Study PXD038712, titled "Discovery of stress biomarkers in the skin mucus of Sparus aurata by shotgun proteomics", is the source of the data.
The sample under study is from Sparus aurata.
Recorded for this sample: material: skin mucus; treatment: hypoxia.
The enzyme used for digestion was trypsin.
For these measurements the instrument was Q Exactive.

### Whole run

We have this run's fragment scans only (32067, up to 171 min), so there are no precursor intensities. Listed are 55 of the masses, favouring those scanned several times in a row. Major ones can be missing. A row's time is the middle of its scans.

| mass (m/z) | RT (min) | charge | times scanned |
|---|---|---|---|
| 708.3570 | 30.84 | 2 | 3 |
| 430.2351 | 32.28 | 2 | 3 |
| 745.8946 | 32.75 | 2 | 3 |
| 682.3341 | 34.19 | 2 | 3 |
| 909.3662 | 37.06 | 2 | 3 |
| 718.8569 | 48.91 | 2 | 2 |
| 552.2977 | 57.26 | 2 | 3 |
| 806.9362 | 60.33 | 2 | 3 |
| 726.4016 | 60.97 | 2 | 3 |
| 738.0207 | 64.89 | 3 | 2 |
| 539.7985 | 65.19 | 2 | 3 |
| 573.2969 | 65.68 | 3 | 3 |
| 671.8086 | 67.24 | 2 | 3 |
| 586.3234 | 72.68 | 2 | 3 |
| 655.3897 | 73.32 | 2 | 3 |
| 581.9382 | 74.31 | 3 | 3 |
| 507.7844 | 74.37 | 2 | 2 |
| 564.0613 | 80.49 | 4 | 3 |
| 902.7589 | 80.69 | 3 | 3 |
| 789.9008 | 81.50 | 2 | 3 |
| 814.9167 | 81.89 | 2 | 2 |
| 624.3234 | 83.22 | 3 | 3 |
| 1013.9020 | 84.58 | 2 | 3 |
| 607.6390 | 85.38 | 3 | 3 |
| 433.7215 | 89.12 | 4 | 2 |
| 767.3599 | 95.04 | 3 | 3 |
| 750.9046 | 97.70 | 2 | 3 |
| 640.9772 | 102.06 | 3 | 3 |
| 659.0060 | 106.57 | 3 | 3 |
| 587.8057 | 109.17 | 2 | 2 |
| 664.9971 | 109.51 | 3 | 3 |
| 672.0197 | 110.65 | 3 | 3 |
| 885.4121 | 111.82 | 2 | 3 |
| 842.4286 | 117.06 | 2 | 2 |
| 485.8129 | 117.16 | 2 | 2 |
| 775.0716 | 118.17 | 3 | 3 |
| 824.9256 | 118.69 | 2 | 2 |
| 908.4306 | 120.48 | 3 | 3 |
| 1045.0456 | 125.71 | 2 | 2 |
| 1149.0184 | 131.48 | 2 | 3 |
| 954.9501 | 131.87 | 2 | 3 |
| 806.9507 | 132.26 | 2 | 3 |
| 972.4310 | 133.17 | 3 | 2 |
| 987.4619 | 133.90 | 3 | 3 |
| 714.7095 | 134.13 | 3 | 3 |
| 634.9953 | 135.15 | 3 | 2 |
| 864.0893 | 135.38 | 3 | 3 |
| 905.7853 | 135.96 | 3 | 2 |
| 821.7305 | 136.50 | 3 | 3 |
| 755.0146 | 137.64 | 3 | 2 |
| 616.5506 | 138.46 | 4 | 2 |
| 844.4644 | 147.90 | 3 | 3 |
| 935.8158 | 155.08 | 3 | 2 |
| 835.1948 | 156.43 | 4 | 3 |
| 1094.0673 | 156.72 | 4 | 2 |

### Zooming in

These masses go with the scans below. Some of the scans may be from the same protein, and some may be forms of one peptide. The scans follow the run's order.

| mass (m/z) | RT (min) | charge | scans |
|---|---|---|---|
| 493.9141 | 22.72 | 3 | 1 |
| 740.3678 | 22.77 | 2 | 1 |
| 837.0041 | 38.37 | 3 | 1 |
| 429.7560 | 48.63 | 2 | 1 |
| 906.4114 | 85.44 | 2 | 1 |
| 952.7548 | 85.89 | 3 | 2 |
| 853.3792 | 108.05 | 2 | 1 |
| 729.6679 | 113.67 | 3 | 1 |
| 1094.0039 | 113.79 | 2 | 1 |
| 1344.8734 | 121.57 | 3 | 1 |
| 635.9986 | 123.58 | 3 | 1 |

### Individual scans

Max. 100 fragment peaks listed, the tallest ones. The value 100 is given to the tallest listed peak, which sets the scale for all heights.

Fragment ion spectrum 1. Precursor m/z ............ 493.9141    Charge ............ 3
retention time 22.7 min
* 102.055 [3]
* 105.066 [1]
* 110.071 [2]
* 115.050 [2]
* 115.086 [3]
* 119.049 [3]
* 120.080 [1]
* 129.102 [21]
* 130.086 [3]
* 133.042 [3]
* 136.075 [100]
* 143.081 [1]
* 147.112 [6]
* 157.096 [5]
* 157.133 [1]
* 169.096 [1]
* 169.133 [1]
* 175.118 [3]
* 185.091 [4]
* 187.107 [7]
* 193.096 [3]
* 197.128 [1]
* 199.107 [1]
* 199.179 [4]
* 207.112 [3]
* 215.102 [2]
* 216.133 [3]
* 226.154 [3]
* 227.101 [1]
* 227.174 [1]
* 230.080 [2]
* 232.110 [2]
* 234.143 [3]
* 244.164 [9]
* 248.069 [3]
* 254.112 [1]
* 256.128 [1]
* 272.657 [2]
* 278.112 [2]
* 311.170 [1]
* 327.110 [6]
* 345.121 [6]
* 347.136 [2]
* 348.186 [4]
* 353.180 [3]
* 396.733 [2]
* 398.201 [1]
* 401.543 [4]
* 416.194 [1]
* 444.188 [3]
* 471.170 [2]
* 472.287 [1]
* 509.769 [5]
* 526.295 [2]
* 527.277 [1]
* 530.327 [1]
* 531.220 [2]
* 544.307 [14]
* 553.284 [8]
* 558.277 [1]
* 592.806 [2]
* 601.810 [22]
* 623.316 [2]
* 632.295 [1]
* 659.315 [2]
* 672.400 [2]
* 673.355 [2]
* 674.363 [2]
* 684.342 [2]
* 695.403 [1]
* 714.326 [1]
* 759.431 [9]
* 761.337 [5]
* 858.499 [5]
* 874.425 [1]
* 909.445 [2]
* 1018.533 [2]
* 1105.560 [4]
Fragment matches:
y1	147.112
y2	234.143
y3	348.186
y5	544.307
y5^2	272.657
y6	672.400
y7	759.431
y8	858.499
y9	1018.533
y9^2	509.769
y10	1105.560
y10^2	553.284
y11^2	601.810
y11^3	401.543
b2	115.050
b3	278.112
y1-H2O	129.102
y1-NH3	130.086
y2-H2O	216.133
y5-H2O	526.295
y5-NH3	527.277
y11-H2O^2	592.806
b5-H2O	444.188
internal PS-CO	157.096
internal VS-H2O	169.096
internal PV-CO	169.133
internal PS	185.091
internal VS	187.107
internal PV	197.128
internal KP	226.154
internal SC(cam)	248.069
internal PVN	311.170
internal PSC(cam)-H2O	327.110
internal PSC(cam)	345.121
internal SC(cam)V	347.136
internal PVNS	398.201
internal PSC(cam)VS	531.220
internal PSC(cam)VSK	659.315
C(cam) immonium	133.042
Y immonium	136.075
Best match: GGYPSC(cam)VSKPVNSK (prob. 0.99)
Source protein: Fc gamma binding protein (FCGBP, A0A671TVG4)

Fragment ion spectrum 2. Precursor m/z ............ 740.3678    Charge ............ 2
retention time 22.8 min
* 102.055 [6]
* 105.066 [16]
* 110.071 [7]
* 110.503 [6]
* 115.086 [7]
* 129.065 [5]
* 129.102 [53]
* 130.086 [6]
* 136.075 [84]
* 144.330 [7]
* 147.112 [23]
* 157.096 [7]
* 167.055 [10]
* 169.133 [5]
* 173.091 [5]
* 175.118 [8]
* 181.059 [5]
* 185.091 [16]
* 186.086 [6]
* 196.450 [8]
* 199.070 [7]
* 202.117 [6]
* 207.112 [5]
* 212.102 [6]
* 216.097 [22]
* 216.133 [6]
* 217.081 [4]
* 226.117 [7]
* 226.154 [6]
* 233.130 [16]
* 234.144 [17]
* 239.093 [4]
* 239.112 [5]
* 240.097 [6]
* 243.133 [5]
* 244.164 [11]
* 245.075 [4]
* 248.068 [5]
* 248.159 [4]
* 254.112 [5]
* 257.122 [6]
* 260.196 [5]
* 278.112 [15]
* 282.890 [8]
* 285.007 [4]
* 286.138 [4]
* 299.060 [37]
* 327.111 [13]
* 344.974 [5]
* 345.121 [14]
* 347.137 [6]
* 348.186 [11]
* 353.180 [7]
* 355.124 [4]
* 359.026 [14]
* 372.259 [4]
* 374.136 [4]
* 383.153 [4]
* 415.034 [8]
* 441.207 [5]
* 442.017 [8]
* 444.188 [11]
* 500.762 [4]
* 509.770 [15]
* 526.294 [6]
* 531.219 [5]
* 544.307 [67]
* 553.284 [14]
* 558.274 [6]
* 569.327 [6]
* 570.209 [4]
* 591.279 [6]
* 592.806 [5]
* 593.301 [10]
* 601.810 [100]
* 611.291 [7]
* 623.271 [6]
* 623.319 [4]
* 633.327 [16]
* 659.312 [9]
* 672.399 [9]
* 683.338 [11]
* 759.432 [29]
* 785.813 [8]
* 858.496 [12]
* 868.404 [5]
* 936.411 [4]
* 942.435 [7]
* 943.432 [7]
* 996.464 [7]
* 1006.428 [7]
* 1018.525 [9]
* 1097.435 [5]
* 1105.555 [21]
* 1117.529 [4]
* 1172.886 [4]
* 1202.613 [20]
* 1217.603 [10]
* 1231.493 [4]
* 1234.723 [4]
Same neutral mass as scan 1, at another charge and at about the same time. The peaks in common include that scan's y6, y7, y8, y9, y9^2, y10, y10^2 and y11^2.
Fragment matches:
y1	147.112
y2	234.144
y3	348.186
y5	544.307
y6	672.399
y7	759.432
y8	858.496
y9	1018.525
y9^2	509.770
y10	1105.555
y10^2	553.284
y11	1202.613
y11^2	601.810
y12^2	683.338
b3	278.112
b9	936.411
y1-H2O	129.102
y1-NH3	130.086
y2-H2O	216.133
y5-H2O	526.294
y9-H2O^2	500.762
y11-H2O^2	592.806
y11-NH3^2	593.301
b5-H2O	444.188
internal PS-CO	157.096
internal PS	185.091
internal KP	226.154
internal SC(cam)	248.068
internal PSC(cam)-H2O	327.111
internal PSC(cam)	345.121
internal SC(cam)V	347.137
internal PSC(cam)VS	531.219
internal PSC(cam)VSK	659.312
Y immonium	136.075
Best match: GGYPSC(cam)VSKPVNSK (prob. 0.99)
Source protein: Fc gamma binding protein (FCGBP, A0A671TVG4)

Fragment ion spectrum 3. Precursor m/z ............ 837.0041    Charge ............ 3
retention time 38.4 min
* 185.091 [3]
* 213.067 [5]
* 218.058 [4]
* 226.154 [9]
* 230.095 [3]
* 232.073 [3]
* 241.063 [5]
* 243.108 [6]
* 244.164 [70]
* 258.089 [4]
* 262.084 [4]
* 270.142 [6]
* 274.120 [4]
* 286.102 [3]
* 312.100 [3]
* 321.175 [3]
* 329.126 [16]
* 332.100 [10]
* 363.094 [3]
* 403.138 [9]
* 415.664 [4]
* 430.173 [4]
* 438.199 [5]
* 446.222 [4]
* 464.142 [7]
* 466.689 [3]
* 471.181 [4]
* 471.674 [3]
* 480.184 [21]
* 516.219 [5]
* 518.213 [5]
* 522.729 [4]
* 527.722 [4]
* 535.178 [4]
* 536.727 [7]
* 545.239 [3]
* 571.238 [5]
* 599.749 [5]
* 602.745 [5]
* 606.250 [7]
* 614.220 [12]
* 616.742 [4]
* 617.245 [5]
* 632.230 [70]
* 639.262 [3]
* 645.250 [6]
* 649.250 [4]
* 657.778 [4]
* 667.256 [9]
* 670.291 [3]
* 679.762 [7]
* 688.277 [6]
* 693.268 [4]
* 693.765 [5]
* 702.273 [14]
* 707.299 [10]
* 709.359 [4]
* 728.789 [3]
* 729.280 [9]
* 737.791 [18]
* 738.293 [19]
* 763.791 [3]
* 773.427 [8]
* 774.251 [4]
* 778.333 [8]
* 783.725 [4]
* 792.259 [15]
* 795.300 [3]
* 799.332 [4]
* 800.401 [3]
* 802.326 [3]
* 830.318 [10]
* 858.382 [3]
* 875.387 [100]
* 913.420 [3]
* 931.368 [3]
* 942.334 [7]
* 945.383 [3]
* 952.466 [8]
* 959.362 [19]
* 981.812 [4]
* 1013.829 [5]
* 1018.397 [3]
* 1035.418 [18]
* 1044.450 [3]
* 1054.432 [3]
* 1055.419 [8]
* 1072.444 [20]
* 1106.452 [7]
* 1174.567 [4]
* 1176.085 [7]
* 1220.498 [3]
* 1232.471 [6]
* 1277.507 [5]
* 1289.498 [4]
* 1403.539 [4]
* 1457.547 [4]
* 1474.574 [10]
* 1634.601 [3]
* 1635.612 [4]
Fragment matches:
y2	244.164
y4	446.222
y5	606.250
y6	707.299
y7	778.333
y8	875.387
y8^2	438.199
y9	1035.418
y9^2	518.213
y10	1106.452
y11	1220.498
y12	1277.507
y12^2	639.262
b2	258.089
b3	329.126
b6	667.256
b7	830.318
b7^2	415.664
b8	959.362
b8^2	480.184
b9	1072.444
b9^2	536.727
b10	1232.471
b10^2	616.742
b11	1289.498
b11^2	645.250
b12	1403.539
b12^2	702.273
b13	1474.574
b13^2	737.791
b14	1634.601
y2-H2O	226.154
y9-NH3	1018.397
b6-H2O	649.250
b8-NH3	942.334
b8-H2O^2	471.181
b8-NH3^2	471.674
b9-H2O	1054.432
b9-NH3	1055.419
b9-H2O^2	527.722
b12-H2O^2	693.268
b12-NH3^2	693.765
b13-NH3	1457.547
b13-H2O^2	728.789
b13-NH3^2	729.280
a2	230.095
a7	802.326
a8	931.368
a9	1044.450
internal C(cam)G	218.058
internal AC(cam)	232.073
internal GNA	243.108
internal TC(cam)	262.084
internal PAT	270.142
internal LC(cam)	274.120
internal C(cam)GN	332.100
internal C(cam)SD	363.094
internal C(cam)GNA	403.138
internal HYE	430.173
internal TC(cam)SD	464.142
internal PATC(cam)SD	632.230
internal PANSHY	670.291
b10^2 isotope	617.245
b13^2 isotope	738.293
b14 isotope	1635.612
Best match: C(cam)PANSHYELC(cam)GNAC(cam)PATC(cam)SDPK (prob. 0.99)
Source protein: Fc gamma binding protein (FCGBP, A0A671TVG4)

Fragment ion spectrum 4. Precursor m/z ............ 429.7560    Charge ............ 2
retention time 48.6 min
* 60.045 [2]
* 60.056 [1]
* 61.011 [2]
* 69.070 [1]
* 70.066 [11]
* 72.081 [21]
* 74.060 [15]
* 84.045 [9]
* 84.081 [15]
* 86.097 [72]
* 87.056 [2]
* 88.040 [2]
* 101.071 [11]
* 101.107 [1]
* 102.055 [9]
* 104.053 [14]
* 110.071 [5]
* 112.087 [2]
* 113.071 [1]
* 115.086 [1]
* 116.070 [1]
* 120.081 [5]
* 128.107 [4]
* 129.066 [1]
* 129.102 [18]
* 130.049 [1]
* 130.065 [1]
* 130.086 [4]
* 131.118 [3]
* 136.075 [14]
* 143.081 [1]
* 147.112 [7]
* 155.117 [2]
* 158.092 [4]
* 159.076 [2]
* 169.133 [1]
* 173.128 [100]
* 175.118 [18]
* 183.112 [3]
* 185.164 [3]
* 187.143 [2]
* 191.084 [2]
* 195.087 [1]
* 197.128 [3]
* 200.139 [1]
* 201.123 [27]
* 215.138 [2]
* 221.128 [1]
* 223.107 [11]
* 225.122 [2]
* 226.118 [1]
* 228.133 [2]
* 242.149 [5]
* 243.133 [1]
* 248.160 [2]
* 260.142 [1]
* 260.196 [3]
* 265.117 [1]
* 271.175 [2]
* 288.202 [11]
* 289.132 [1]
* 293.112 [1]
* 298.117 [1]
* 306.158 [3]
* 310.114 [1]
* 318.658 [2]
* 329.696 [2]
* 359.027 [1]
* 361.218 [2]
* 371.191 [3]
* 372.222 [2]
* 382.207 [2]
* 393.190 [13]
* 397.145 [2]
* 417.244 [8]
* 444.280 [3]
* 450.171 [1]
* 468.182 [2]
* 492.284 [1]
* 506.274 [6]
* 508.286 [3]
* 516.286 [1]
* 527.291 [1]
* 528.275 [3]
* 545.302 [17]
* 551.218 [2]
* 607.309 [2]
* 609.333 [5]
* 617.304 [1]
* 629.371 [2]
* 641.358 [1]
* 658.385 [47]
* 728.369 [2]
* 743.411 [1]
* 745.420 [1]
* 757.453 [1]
Fragment matches:
y1	175.118
y2	288.202
y3	417.244
y4	545.302
y5	658.385
y5^2	329.696
y6	757.453
b2	201.123
y1-NH3	158.092
y2-NH3	271.175
y4-H2O	527.291
y4-NH3	528.275
y5-NH3	641.358
b2-H2O	183.112
a1	74.060
a2	173.128
internal EL-CO	215.138
internal EL-H2O	225.122
internal LQ	242.149
internal EL	243.133
internal LQE	371.191
V immonium	72.081
E-H2O immonium	84.045
L/I immonium	86.097
Q immonium	101.071
E immonium	102.055
R-NH3 immonium	112.087
Best match: TVLQELR (prob. 0.99)
Source protein: Ubiquitin-conjugating enzyme E2 variant 1 (A0A671TQ49)

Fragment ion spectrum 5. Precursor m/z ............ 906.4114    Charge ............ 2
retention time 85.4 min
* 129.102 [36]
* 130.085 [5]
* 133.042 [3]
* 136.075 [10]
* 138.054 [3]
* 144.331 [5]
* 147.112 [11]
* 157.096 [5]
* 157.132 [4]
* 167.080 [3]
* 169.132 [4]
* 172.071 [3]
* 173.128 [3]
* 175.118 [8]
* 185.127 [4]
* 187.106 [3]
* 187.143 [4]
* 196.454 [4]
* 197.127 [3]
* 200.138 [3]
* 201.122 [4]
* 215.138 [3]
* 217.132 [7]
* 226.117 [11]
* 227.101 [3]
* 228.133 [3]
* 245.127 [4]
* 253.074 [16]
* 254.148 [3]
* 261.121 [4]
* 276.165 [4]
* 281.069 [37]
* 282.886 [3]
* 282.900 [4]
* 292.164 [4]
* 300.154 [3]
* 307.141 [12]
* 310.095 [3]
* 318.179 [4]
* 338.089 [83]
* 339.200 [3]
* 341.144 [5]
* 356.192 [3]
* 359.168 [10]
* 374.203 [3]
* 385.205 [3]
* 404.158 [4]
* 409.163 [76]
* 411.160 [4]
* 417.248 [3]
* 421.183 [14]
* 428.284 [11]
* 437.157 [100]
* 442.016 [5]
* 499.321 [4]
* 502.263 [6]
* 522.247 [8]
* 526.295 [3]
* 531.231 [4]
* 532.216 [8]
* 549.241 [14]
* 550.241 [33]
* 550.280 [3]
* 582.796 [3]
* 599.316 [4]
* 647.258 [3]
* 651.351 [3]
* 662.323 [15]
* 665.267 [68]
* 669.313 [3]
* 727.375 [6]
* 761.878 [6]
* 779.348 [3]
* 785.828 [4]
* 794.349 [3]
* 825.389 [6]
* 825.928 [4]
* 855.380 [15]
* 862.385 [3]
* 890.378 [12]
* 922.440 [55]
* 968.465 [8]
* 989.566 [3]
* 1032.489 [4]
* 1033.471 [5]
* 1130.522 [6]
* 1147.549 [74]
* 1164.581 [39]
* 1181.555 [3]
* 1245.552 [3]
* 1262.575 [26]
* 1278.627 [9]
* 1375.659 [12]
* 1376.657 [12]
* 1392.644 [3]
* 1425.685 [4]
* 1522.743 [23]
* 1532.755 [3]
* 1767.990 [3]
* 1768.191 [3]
Fragment matches:
y1	147.112
y2	307.141
y3	421.183
y4	549.241
y5	662.323
y6	825.389
y7	922.440
y9	1147.549
y10	1262.575
y11	1375.659
b2	281.069
b3	338.089
b4	437.157
b5	550.241
b6	665.267
b8	890.378
y1-H2O	129.102
y1-NH3	130.085
y3-NH3	404.158
y4-H2O	531.231
y4-NH3	532.216
y8-NH3	1033.471
y9-NH3	1130.522
b6-H2O	647.258
a2	253.074
a3	310.095
a4	409.163
a5	522.247
a8	862.385
internal GV	157.096
internal PQ	226.117
internal PY	261.121
internal DPQ	341.144
internal LQN	356.192
internal PYL	374.203
internal GVID	385.205
internal QPYL	502.263
internal PQPYL	599.316
internal PQPYLQ	727.375
C(cam) immonium	133.042
Y immonium	136.075
y11 isotope	1376.657
Best match: C(pyrocam)HGVIDPQPYLQNC(cam)K (prob. 0.75)
Source protein: Fc gamma binding protein (FCGBP, A0A671TVG4), if the peptide is right

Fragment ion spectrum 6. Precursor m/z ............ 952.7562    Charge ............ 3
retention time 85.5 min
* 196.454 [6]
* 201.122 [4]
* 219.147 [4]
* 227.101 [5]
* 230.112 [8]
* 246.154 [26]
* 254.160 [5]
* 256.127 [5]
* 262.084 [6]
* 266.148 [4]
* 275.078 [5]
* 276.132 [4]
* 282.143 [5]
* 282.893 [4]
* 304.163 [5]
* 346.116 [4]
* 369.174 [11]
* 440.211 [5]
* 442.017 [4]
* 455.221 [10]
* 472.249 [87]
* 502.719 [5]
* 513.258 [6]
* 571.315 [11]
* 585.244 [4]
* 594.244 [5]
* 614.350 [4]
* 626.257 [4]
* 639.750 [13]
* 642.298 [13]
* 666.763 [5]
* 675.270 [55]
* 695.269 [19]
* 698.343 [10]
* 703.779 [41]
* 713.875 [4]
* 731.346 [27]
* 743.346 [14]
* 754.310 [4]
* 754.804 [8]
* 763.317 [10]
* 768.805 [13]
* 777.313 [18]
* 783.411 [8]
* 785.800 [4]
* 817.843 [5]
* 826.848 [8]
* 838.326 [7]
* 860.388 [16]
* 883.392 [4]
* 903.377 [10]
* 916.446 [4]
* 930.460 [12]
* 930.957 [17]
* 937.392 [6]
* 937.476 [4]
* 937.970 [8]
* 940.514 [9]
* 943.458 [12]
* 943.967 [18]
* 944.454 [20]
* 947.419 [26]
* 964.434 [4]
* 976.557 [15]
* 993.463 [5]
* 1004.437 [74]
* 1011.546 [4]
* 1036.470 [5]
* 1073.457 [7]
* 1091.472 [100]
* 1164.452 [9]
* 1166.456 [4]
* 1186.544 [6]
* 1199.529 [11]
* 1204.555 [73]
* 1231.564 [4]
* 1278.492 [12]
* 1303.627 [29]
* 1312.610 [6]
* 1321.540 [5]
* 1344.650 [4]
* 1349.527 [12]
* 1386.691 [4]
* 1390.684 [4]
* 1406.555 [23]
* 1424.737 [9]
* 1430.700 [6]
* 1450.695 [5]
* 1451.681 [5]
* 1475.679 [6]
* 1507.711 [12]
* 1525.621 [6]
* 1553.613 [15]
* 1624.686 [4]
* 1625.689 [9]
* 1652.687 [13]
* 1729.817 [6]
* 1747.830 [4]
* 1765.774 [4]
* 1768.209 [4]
Fragment matches:
y2	246.154
y4	472.249
y5	571.315
y6	731.346
y7	860.388
y8	947.419
y10	1091.472
y11	1204.555
y12	1303.627
y13	1450.695
y14	1507.711
b2	254.160
b4	513.258
b5	642.298
b6	743.346
b7	903.377
b8^2	502.719
b9	1164.452
b10	1278.492
b10^2	639.750
b11	1349.527
b11^2	675.270
b12	1406.555
b12^2	703.779
b13	1553.613
b13^2	777.313
b14	1652.687
b14^2	826.848
b15	1765.774
b15^2	883.392
y4-NH3	455.221
y10-H2O	1073.457
y11-H2O	1186.544
b11-NH3^2	666.763
b12-NH3^2	695.269
b13-NH3^2	768.805
b14-H2O^2	817.843
a11	1321.540
a13	1525.621
a14	1624.686
internal LS	201.122
internal PE	227.101
internal TC(cam)	262.084
internal C(cam)N	275.078
internal AGF	276.132
internal GFV	304.163
internal C(cam)NA	346.116
Best match: RPC(cam)VETC(cam)TC(cam)NAGFVLSGSEC(cam)VPEAR (prob. 0.99)
Source protein: Fc gamma binding protein (FCGBP, A0A671TVG4)

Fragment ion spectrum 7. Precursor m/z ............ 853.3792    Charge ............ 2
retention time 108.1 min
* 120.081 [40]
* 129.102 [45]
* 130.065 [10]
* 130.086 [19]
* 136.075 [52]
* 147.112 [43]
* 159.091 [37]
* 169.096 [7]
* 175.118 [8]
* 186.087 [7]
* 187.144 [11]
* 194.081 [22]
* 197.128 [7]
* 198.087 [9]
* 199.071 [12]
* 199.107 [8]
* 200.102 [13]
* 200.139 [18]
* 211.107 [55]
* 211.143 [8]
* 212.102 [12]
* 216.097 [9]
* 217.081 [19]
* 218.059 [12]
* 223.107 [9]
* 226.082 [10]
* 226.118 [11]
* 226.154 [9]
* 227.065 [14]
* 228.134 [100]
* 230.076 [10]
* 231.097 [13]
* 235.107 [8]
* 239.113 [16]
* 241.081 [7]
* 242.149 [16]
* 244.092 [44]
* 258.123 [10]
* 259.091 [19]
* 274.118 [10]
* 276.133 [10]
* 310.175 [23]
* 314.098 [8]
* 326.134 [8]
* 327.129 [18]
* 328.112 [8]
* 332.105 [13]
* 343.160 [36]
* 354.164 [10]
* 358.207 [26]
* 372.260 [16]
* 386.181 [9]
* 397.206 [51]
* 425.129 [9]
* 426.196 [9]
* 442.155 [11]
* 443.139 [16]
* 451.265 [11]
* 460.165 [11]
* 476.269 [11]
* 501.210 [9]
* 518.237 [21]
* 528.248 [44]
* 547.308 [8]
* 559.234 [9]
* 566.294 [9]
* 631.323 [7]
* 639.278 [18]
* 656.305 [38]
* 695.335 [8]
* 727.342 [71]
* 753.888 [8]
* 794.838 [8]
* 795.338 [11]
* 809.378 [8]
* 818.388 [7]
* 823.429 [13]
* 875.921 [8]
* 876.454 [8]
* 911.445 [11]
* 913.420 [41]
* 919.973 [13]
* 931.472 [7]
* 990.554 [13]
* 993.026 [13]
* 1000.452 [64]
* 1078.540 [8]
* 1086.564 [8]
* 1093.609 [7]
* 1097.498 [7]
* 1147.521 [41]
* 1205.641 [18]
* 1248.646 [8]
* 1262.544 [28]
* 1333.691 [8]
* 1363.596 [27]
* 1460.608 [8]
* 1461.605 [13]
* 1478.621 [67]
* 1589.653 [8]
Fragment matches:
y1	147.112
y2	310.175
y3	397.206
y4	528.248
y5	656.305
y6	727.342
y7	913.420
y8	1000.452
y9	1147.521
y10	1262.544
y11	1363.596
y12	1478.621
b2	228.134
b3	343.160
b5	559.234
y1-H2O	129.102
y1-NH3	130.086
y5-NH3	639.278
y12-H2O	1460.608
y12-NH3	1461.605
y13-NH3	1589.653
y13-H2O^2	794.838
b2-NH3	211.107
b3-NH3	326.134
b4-H2O	426.196
a2	200.139
internal DT-H2O	199.071
internal AQ	200.102
internal QD-CO	216.097
internal DT	217.081
internal FS	235.107
internal QD	244.092
internal WA	258.123
internal SW	274.118
internal DTD-H2O	314.098
internal DTD	332.105
internal WAQ	386.181
internal QDTD	460.165
F immonium	120.081
Y immonium	136.075
W immonium	159.091
y13-H2O^2 isotope	795.338
Best match: VQDTDFSWAQMSYK (prob. 0.99)
Source protein: Fc gamma binding protein (FCGBP, A0A671TVG4)
Further peaks fit a co-eluting peptide: VPEAQLGQPNDYGLFLSDEDPKK, 3+, precursor 854.09. Ions: b2 197.128, y3 372.260, y7 818.388, b8 823.429, y8 931.472, y9 1078.540, y11 1248.646

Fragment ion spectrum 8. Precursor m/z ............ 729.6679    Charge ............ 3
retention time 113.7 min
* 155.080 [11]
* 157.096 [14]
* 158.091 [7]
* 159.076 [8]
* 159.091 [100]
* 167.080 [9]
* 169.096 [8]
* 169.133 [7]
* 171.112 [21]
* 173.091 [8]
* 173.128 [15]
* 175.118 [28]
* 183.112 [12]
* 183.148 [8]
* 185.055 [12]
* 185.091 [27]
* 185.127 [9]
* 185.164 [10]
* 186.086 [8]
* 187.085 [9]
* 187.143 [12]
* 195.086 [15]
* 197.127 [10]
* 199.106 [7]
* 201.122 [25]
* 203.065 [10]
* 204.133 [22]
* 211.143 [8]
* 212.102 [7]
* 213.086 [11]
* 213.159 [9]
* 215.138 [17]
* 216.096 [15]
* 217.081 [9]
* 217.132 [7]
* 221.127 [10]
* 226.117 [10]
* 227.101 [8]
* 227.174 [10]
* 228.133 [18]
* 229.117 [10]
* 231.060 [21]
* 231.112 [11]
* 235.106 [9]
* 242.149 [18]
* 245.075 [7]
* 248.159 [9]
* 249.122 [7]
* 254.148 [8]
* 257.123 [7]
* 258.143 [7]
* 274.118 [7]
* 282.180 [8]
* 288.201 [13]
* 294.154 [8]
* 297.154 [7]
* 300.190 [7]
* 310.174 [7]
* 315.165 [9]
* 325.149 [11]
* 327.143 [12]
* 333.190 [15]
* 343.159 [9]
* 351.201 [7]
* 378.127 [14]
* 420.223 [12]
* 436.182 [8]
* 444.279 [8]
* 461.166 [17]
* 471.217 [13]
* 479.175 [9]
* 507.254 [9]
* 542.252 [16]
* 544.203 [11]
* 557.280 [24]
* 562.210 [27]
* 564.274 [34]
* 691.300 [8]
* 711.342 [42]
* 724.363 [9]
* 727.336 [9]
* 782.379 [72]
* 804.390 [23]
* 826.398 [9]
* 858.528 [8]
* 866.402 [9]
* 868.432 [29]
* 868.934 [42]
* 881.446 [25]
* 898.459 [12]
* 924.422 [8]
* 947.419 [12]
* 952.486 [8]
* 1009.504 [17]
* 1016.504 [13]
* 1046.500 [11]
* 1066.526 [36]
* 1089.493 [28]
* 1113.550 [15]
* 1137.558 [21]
Fragment matches:
y2	333.190
y3	420.223
y4	507.254
y5	564.274
y6	711.342
y7	782.379
y8	881.446
y9	952.486
y10	1009.504
y11	1066.526
y12	1137.558
y17^2	804.390
b2	231.060
b3	378.127
b4	479.175
b4-H2O	461.166
b5-H2O	562.210
a2	203.065
internal AGG	186.086
internal GAV	228.133
internal AVA	242.149
internal QAG	257.123
internal TPSG	343.159
internal PSGTQ	471.217
internal PSGTQA	542.252
W immonium	159.091
Best match: DDFTTPSGTQAGGAVAFGSSWK (prob. 0.99)
Source protein: Fc gamma binding protein (FCGBP, A0A671TVG4)

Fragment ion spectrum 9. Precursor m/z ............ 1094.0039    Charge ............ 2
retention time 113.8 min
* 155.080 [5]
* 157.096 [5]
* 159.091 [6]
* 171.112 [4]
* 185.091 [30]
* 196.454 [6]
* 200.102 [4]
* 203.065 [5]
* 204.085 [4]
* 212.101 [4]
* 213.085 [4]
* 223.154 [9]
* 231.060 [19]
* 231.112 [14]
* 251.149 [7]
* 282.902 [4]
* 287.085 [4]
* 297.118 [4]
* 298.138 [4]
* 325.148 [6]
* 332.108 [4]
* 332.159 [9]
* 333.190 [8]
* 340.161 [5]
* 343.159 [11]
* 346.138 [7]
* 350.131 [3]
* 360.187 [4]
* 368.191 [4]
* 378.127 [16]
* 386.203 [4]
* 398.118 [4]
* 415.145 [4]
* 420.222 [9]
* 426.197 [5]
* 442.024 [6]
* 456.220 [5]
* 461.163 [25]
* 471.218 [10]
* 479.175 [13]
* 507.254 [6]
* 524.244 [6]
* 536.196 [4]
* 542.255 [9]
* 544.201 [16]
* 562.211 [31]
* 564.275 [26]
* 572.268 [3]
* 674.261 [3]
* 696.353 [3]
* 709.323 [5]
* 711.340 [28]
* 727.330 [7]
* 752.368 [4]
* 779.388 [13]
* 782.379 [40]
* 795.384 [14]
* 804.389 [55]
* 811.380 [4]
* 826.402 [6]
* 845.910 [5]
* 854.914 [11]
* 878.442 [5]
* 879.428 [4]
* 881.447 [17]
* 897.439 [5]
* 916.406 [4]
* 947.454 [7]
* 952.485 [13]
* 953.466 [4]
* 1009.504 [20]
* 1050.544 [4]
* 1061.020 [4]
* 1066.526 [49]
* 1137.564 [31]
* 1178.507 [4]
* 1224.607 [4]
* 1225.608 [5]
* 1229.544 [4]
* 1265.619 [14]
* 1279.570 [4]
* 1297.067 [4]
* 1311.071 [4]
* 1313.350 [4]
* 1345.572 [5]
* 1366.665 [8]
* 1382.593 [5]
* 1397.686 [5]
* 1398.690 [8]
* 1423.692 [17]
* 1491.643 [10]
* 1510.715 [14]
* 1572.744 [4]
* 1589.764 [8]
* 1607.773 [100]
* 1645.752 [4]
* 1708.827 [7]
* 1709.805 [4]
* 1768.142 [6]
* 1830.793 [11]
Same neutral mass as scan 8, in a different charge state and at about the same time. The peaks in common include that scan's y6, y7, y8, y9, y10, y11, y12 and y17^2.
Fragment matches:
y2	333.190
y3	420.222
y4	507.254
y5	564.275
y6	711.340
y7	782.379
y8	881.447
y9	952.485
y10	1009.504
y11	1066.526
y12	1137.564
y13	1265.619
y14	1366.665
y15	1423.692
y16	1510.715
y17	1607.773
y17^2	804.389
y18	1708.827
y18^2	854.914
b2	231.060
b3	378.127
b4	479.175
y17-H2O	1589.764
y17-H2O^2	795.384
y18-H2O^2	845.910
b4-H2O	461.163
b5-H2O	562.211
a2	203.065
a3	350.131
internal PS-CO	157.096
internal AV	171.112
internal PS	185.091
internal QA	200.102
internal TPSG	343.159
internal PSGTQ	471.218
internal PSGTQA	542.255
W immonium	159.091
Best match: DDFTTPSGTQAGGAVAFGSSWK (prob. 0.99)
Source protein: Fc gamma binding protein (FCGBP, A0A671TVG4)

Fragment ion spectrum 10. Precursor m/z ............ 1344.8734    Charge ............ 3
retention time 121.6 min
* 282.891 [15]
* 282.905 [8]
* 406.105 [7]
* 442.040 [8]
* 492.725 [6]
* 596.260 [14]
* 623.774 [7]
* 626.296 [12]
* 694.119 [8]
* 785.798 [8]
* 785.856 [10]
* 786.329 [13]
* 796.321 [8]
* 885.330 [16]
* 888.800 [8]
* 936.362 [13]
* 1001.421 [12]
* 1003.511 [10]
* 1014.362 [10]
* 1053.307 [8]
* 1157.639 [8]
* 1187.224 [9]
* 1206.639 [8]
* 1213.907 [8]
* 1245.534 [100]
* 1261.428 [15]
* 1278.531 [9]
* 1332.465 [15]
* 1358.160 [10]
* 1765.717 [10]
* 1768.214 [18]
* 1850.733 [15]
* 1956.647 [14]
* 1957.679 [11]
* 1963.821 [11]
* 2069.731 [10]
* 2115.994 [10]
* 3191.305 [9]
Fragment matches:
y5	626.296
y6	786.329
y8	1001.421
y10	1245.534
y13^2	796.321
y16	1850.733
y17	1963.821
b5	596.260
b7	885.330
b8	1014.362
b10	1261.428
b11	1332.465
b16	1956.647
b17	2069.731
Best match: HC(cam)NALC(cam)EESC(cam)AC(cam)DEGYILSGDSC(cam)VPFSQC(cam)GC(cam)VYK (prob. 0.90)
Source protein: Fc gamma binding protein (FCGBP, A0A671TVG4)

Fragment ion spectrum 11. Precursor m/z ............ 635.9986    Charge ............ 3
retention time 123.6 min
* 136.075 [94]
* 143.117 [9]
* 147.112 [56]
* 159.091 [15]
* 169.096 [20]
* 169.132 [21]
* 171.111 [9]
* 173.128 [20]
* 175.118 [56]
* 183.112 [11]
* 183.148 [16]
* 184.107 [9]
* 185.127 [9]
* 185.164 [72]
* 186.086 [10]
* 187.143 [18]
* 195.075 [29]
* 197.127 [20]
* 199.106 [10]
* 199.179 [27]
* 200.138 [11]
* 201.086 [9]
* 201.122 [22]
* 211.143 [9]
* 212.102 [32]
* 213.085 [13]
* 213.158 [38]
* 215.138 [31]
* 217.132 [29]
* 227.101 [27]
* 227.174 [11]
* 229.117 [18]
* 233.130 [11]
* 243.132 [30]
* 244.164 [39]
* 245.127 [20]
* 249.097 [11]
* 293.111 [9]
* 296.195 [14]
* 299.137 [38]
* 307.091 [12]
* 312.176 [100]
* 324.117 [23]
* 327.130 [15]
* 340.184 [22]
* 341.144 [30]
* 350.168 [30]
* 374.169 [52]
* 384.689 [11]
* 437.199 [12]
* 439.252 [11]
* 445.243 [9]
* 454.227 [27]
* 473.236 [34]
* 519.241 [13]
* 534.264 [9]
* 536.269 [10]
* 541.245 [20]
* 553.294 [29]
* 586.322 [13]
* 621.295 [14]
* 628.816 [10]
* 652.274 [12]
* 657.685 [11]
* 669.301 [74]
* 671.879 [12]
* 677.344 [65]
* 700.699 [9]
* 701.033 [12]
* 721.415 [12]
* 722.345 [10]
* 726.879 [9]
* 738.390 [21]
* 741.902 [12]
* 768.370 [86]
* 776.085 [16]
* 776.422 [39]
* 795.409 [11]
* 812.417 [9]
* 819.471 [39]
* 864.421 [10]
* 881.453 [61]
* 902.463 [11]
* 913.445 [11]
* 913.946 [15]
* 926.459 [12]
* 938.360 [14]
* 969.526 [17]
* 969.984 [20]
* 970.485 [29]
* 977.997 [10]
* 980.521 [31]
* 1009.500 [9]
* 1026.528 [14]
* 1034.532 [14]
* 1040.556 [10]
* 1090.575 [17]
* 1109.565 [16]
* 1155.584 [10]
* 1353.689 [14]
Fragment matches:
y1	175.118
y2	312.176
y4	541.245
y5	669.301
y6	768.370
y6^2	384.689
y7	881.453
y8	980.521
y9	1109.565
y10^2	628.816
y11	1353.689
y11^2	677.344
y12^2	726.879
b2	212.102
b3	341.144
b4	454.227
b5	553.294
b8	926.459
y5-NH3	652.274
y7-NH3	864.421
b2-NH3	195.075
b3-NH3	324.117
b4-NH3	437.199
b5-NH3	536.269
a2	184.107
internal PEL	340.184
internal PFE	374.169
internal PELV	439.252
internal VPFE	473.236
internal PFEVL	586.322
Best match: NPELVPFEVLVQNDHR (prob. 0.99)
Source protein: Fc gamma binding protein (FCGBP, A0A671TVG4)

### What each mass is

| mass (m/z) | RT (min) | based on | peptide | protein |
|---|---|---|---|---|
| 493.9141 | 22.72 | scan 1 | GGYPSC(cam)VSKPVNSK | FCGBP |
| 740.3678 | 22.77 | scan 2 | GGYPSC(cam)VSKPVNSK | FCGBP |
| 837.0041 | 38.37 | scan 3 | C(cam)PANSHYELC(cam)GNAC(cam)PATC(cam)SDPK | FCGBP |
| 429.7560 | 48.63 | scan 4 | TVLQELR | Ubiquitin-conjugating enzyme E2 variant 1 (A0A671TQ49) |
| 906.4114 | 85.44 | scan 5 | C(pyrocam)HGVIDPQPYLQNC(cam)K (uncertain) | FCGBP, if the peptide is right |
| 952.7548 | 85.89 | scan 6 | RPC(cam)VETC(cam)TC(cam)NAGFVLSGSEC(cam)VPEAR | FCGBP |
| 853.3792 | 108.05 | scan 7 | VQDTDFSWAQMSYK | FCGBP |
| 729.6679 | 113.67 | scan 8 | DDFTTPSGTQAGGAVAFGSSWK | FCGBP |
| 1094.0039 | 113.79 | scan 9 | DDFTTPSGTQAGGAVAFGSSWK | FCGBP |
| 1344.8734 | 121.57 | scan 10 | HC(cam)NALC(cam)EESC(cam)AC(cam)DEGYILSGDSC(cam)VPFSQC(cam)GC(cam)VYK | FCGBP |
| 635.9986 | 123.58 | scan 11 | NPELVPFEVLVQNDHR | FCGBP |

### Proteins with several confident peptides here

- Scans 1, 2, 3, 6, 7, 8, 9, 10 and 11: 7 peptides of Fc gamma binding protein (FCGBP, A0A671TVG4). These scans cover residues 353-366, 410-423, 575-596, 703-724, 731-755, 853-868 and 1105-1138 of its 2948 residues. Scan 5 may belong here too.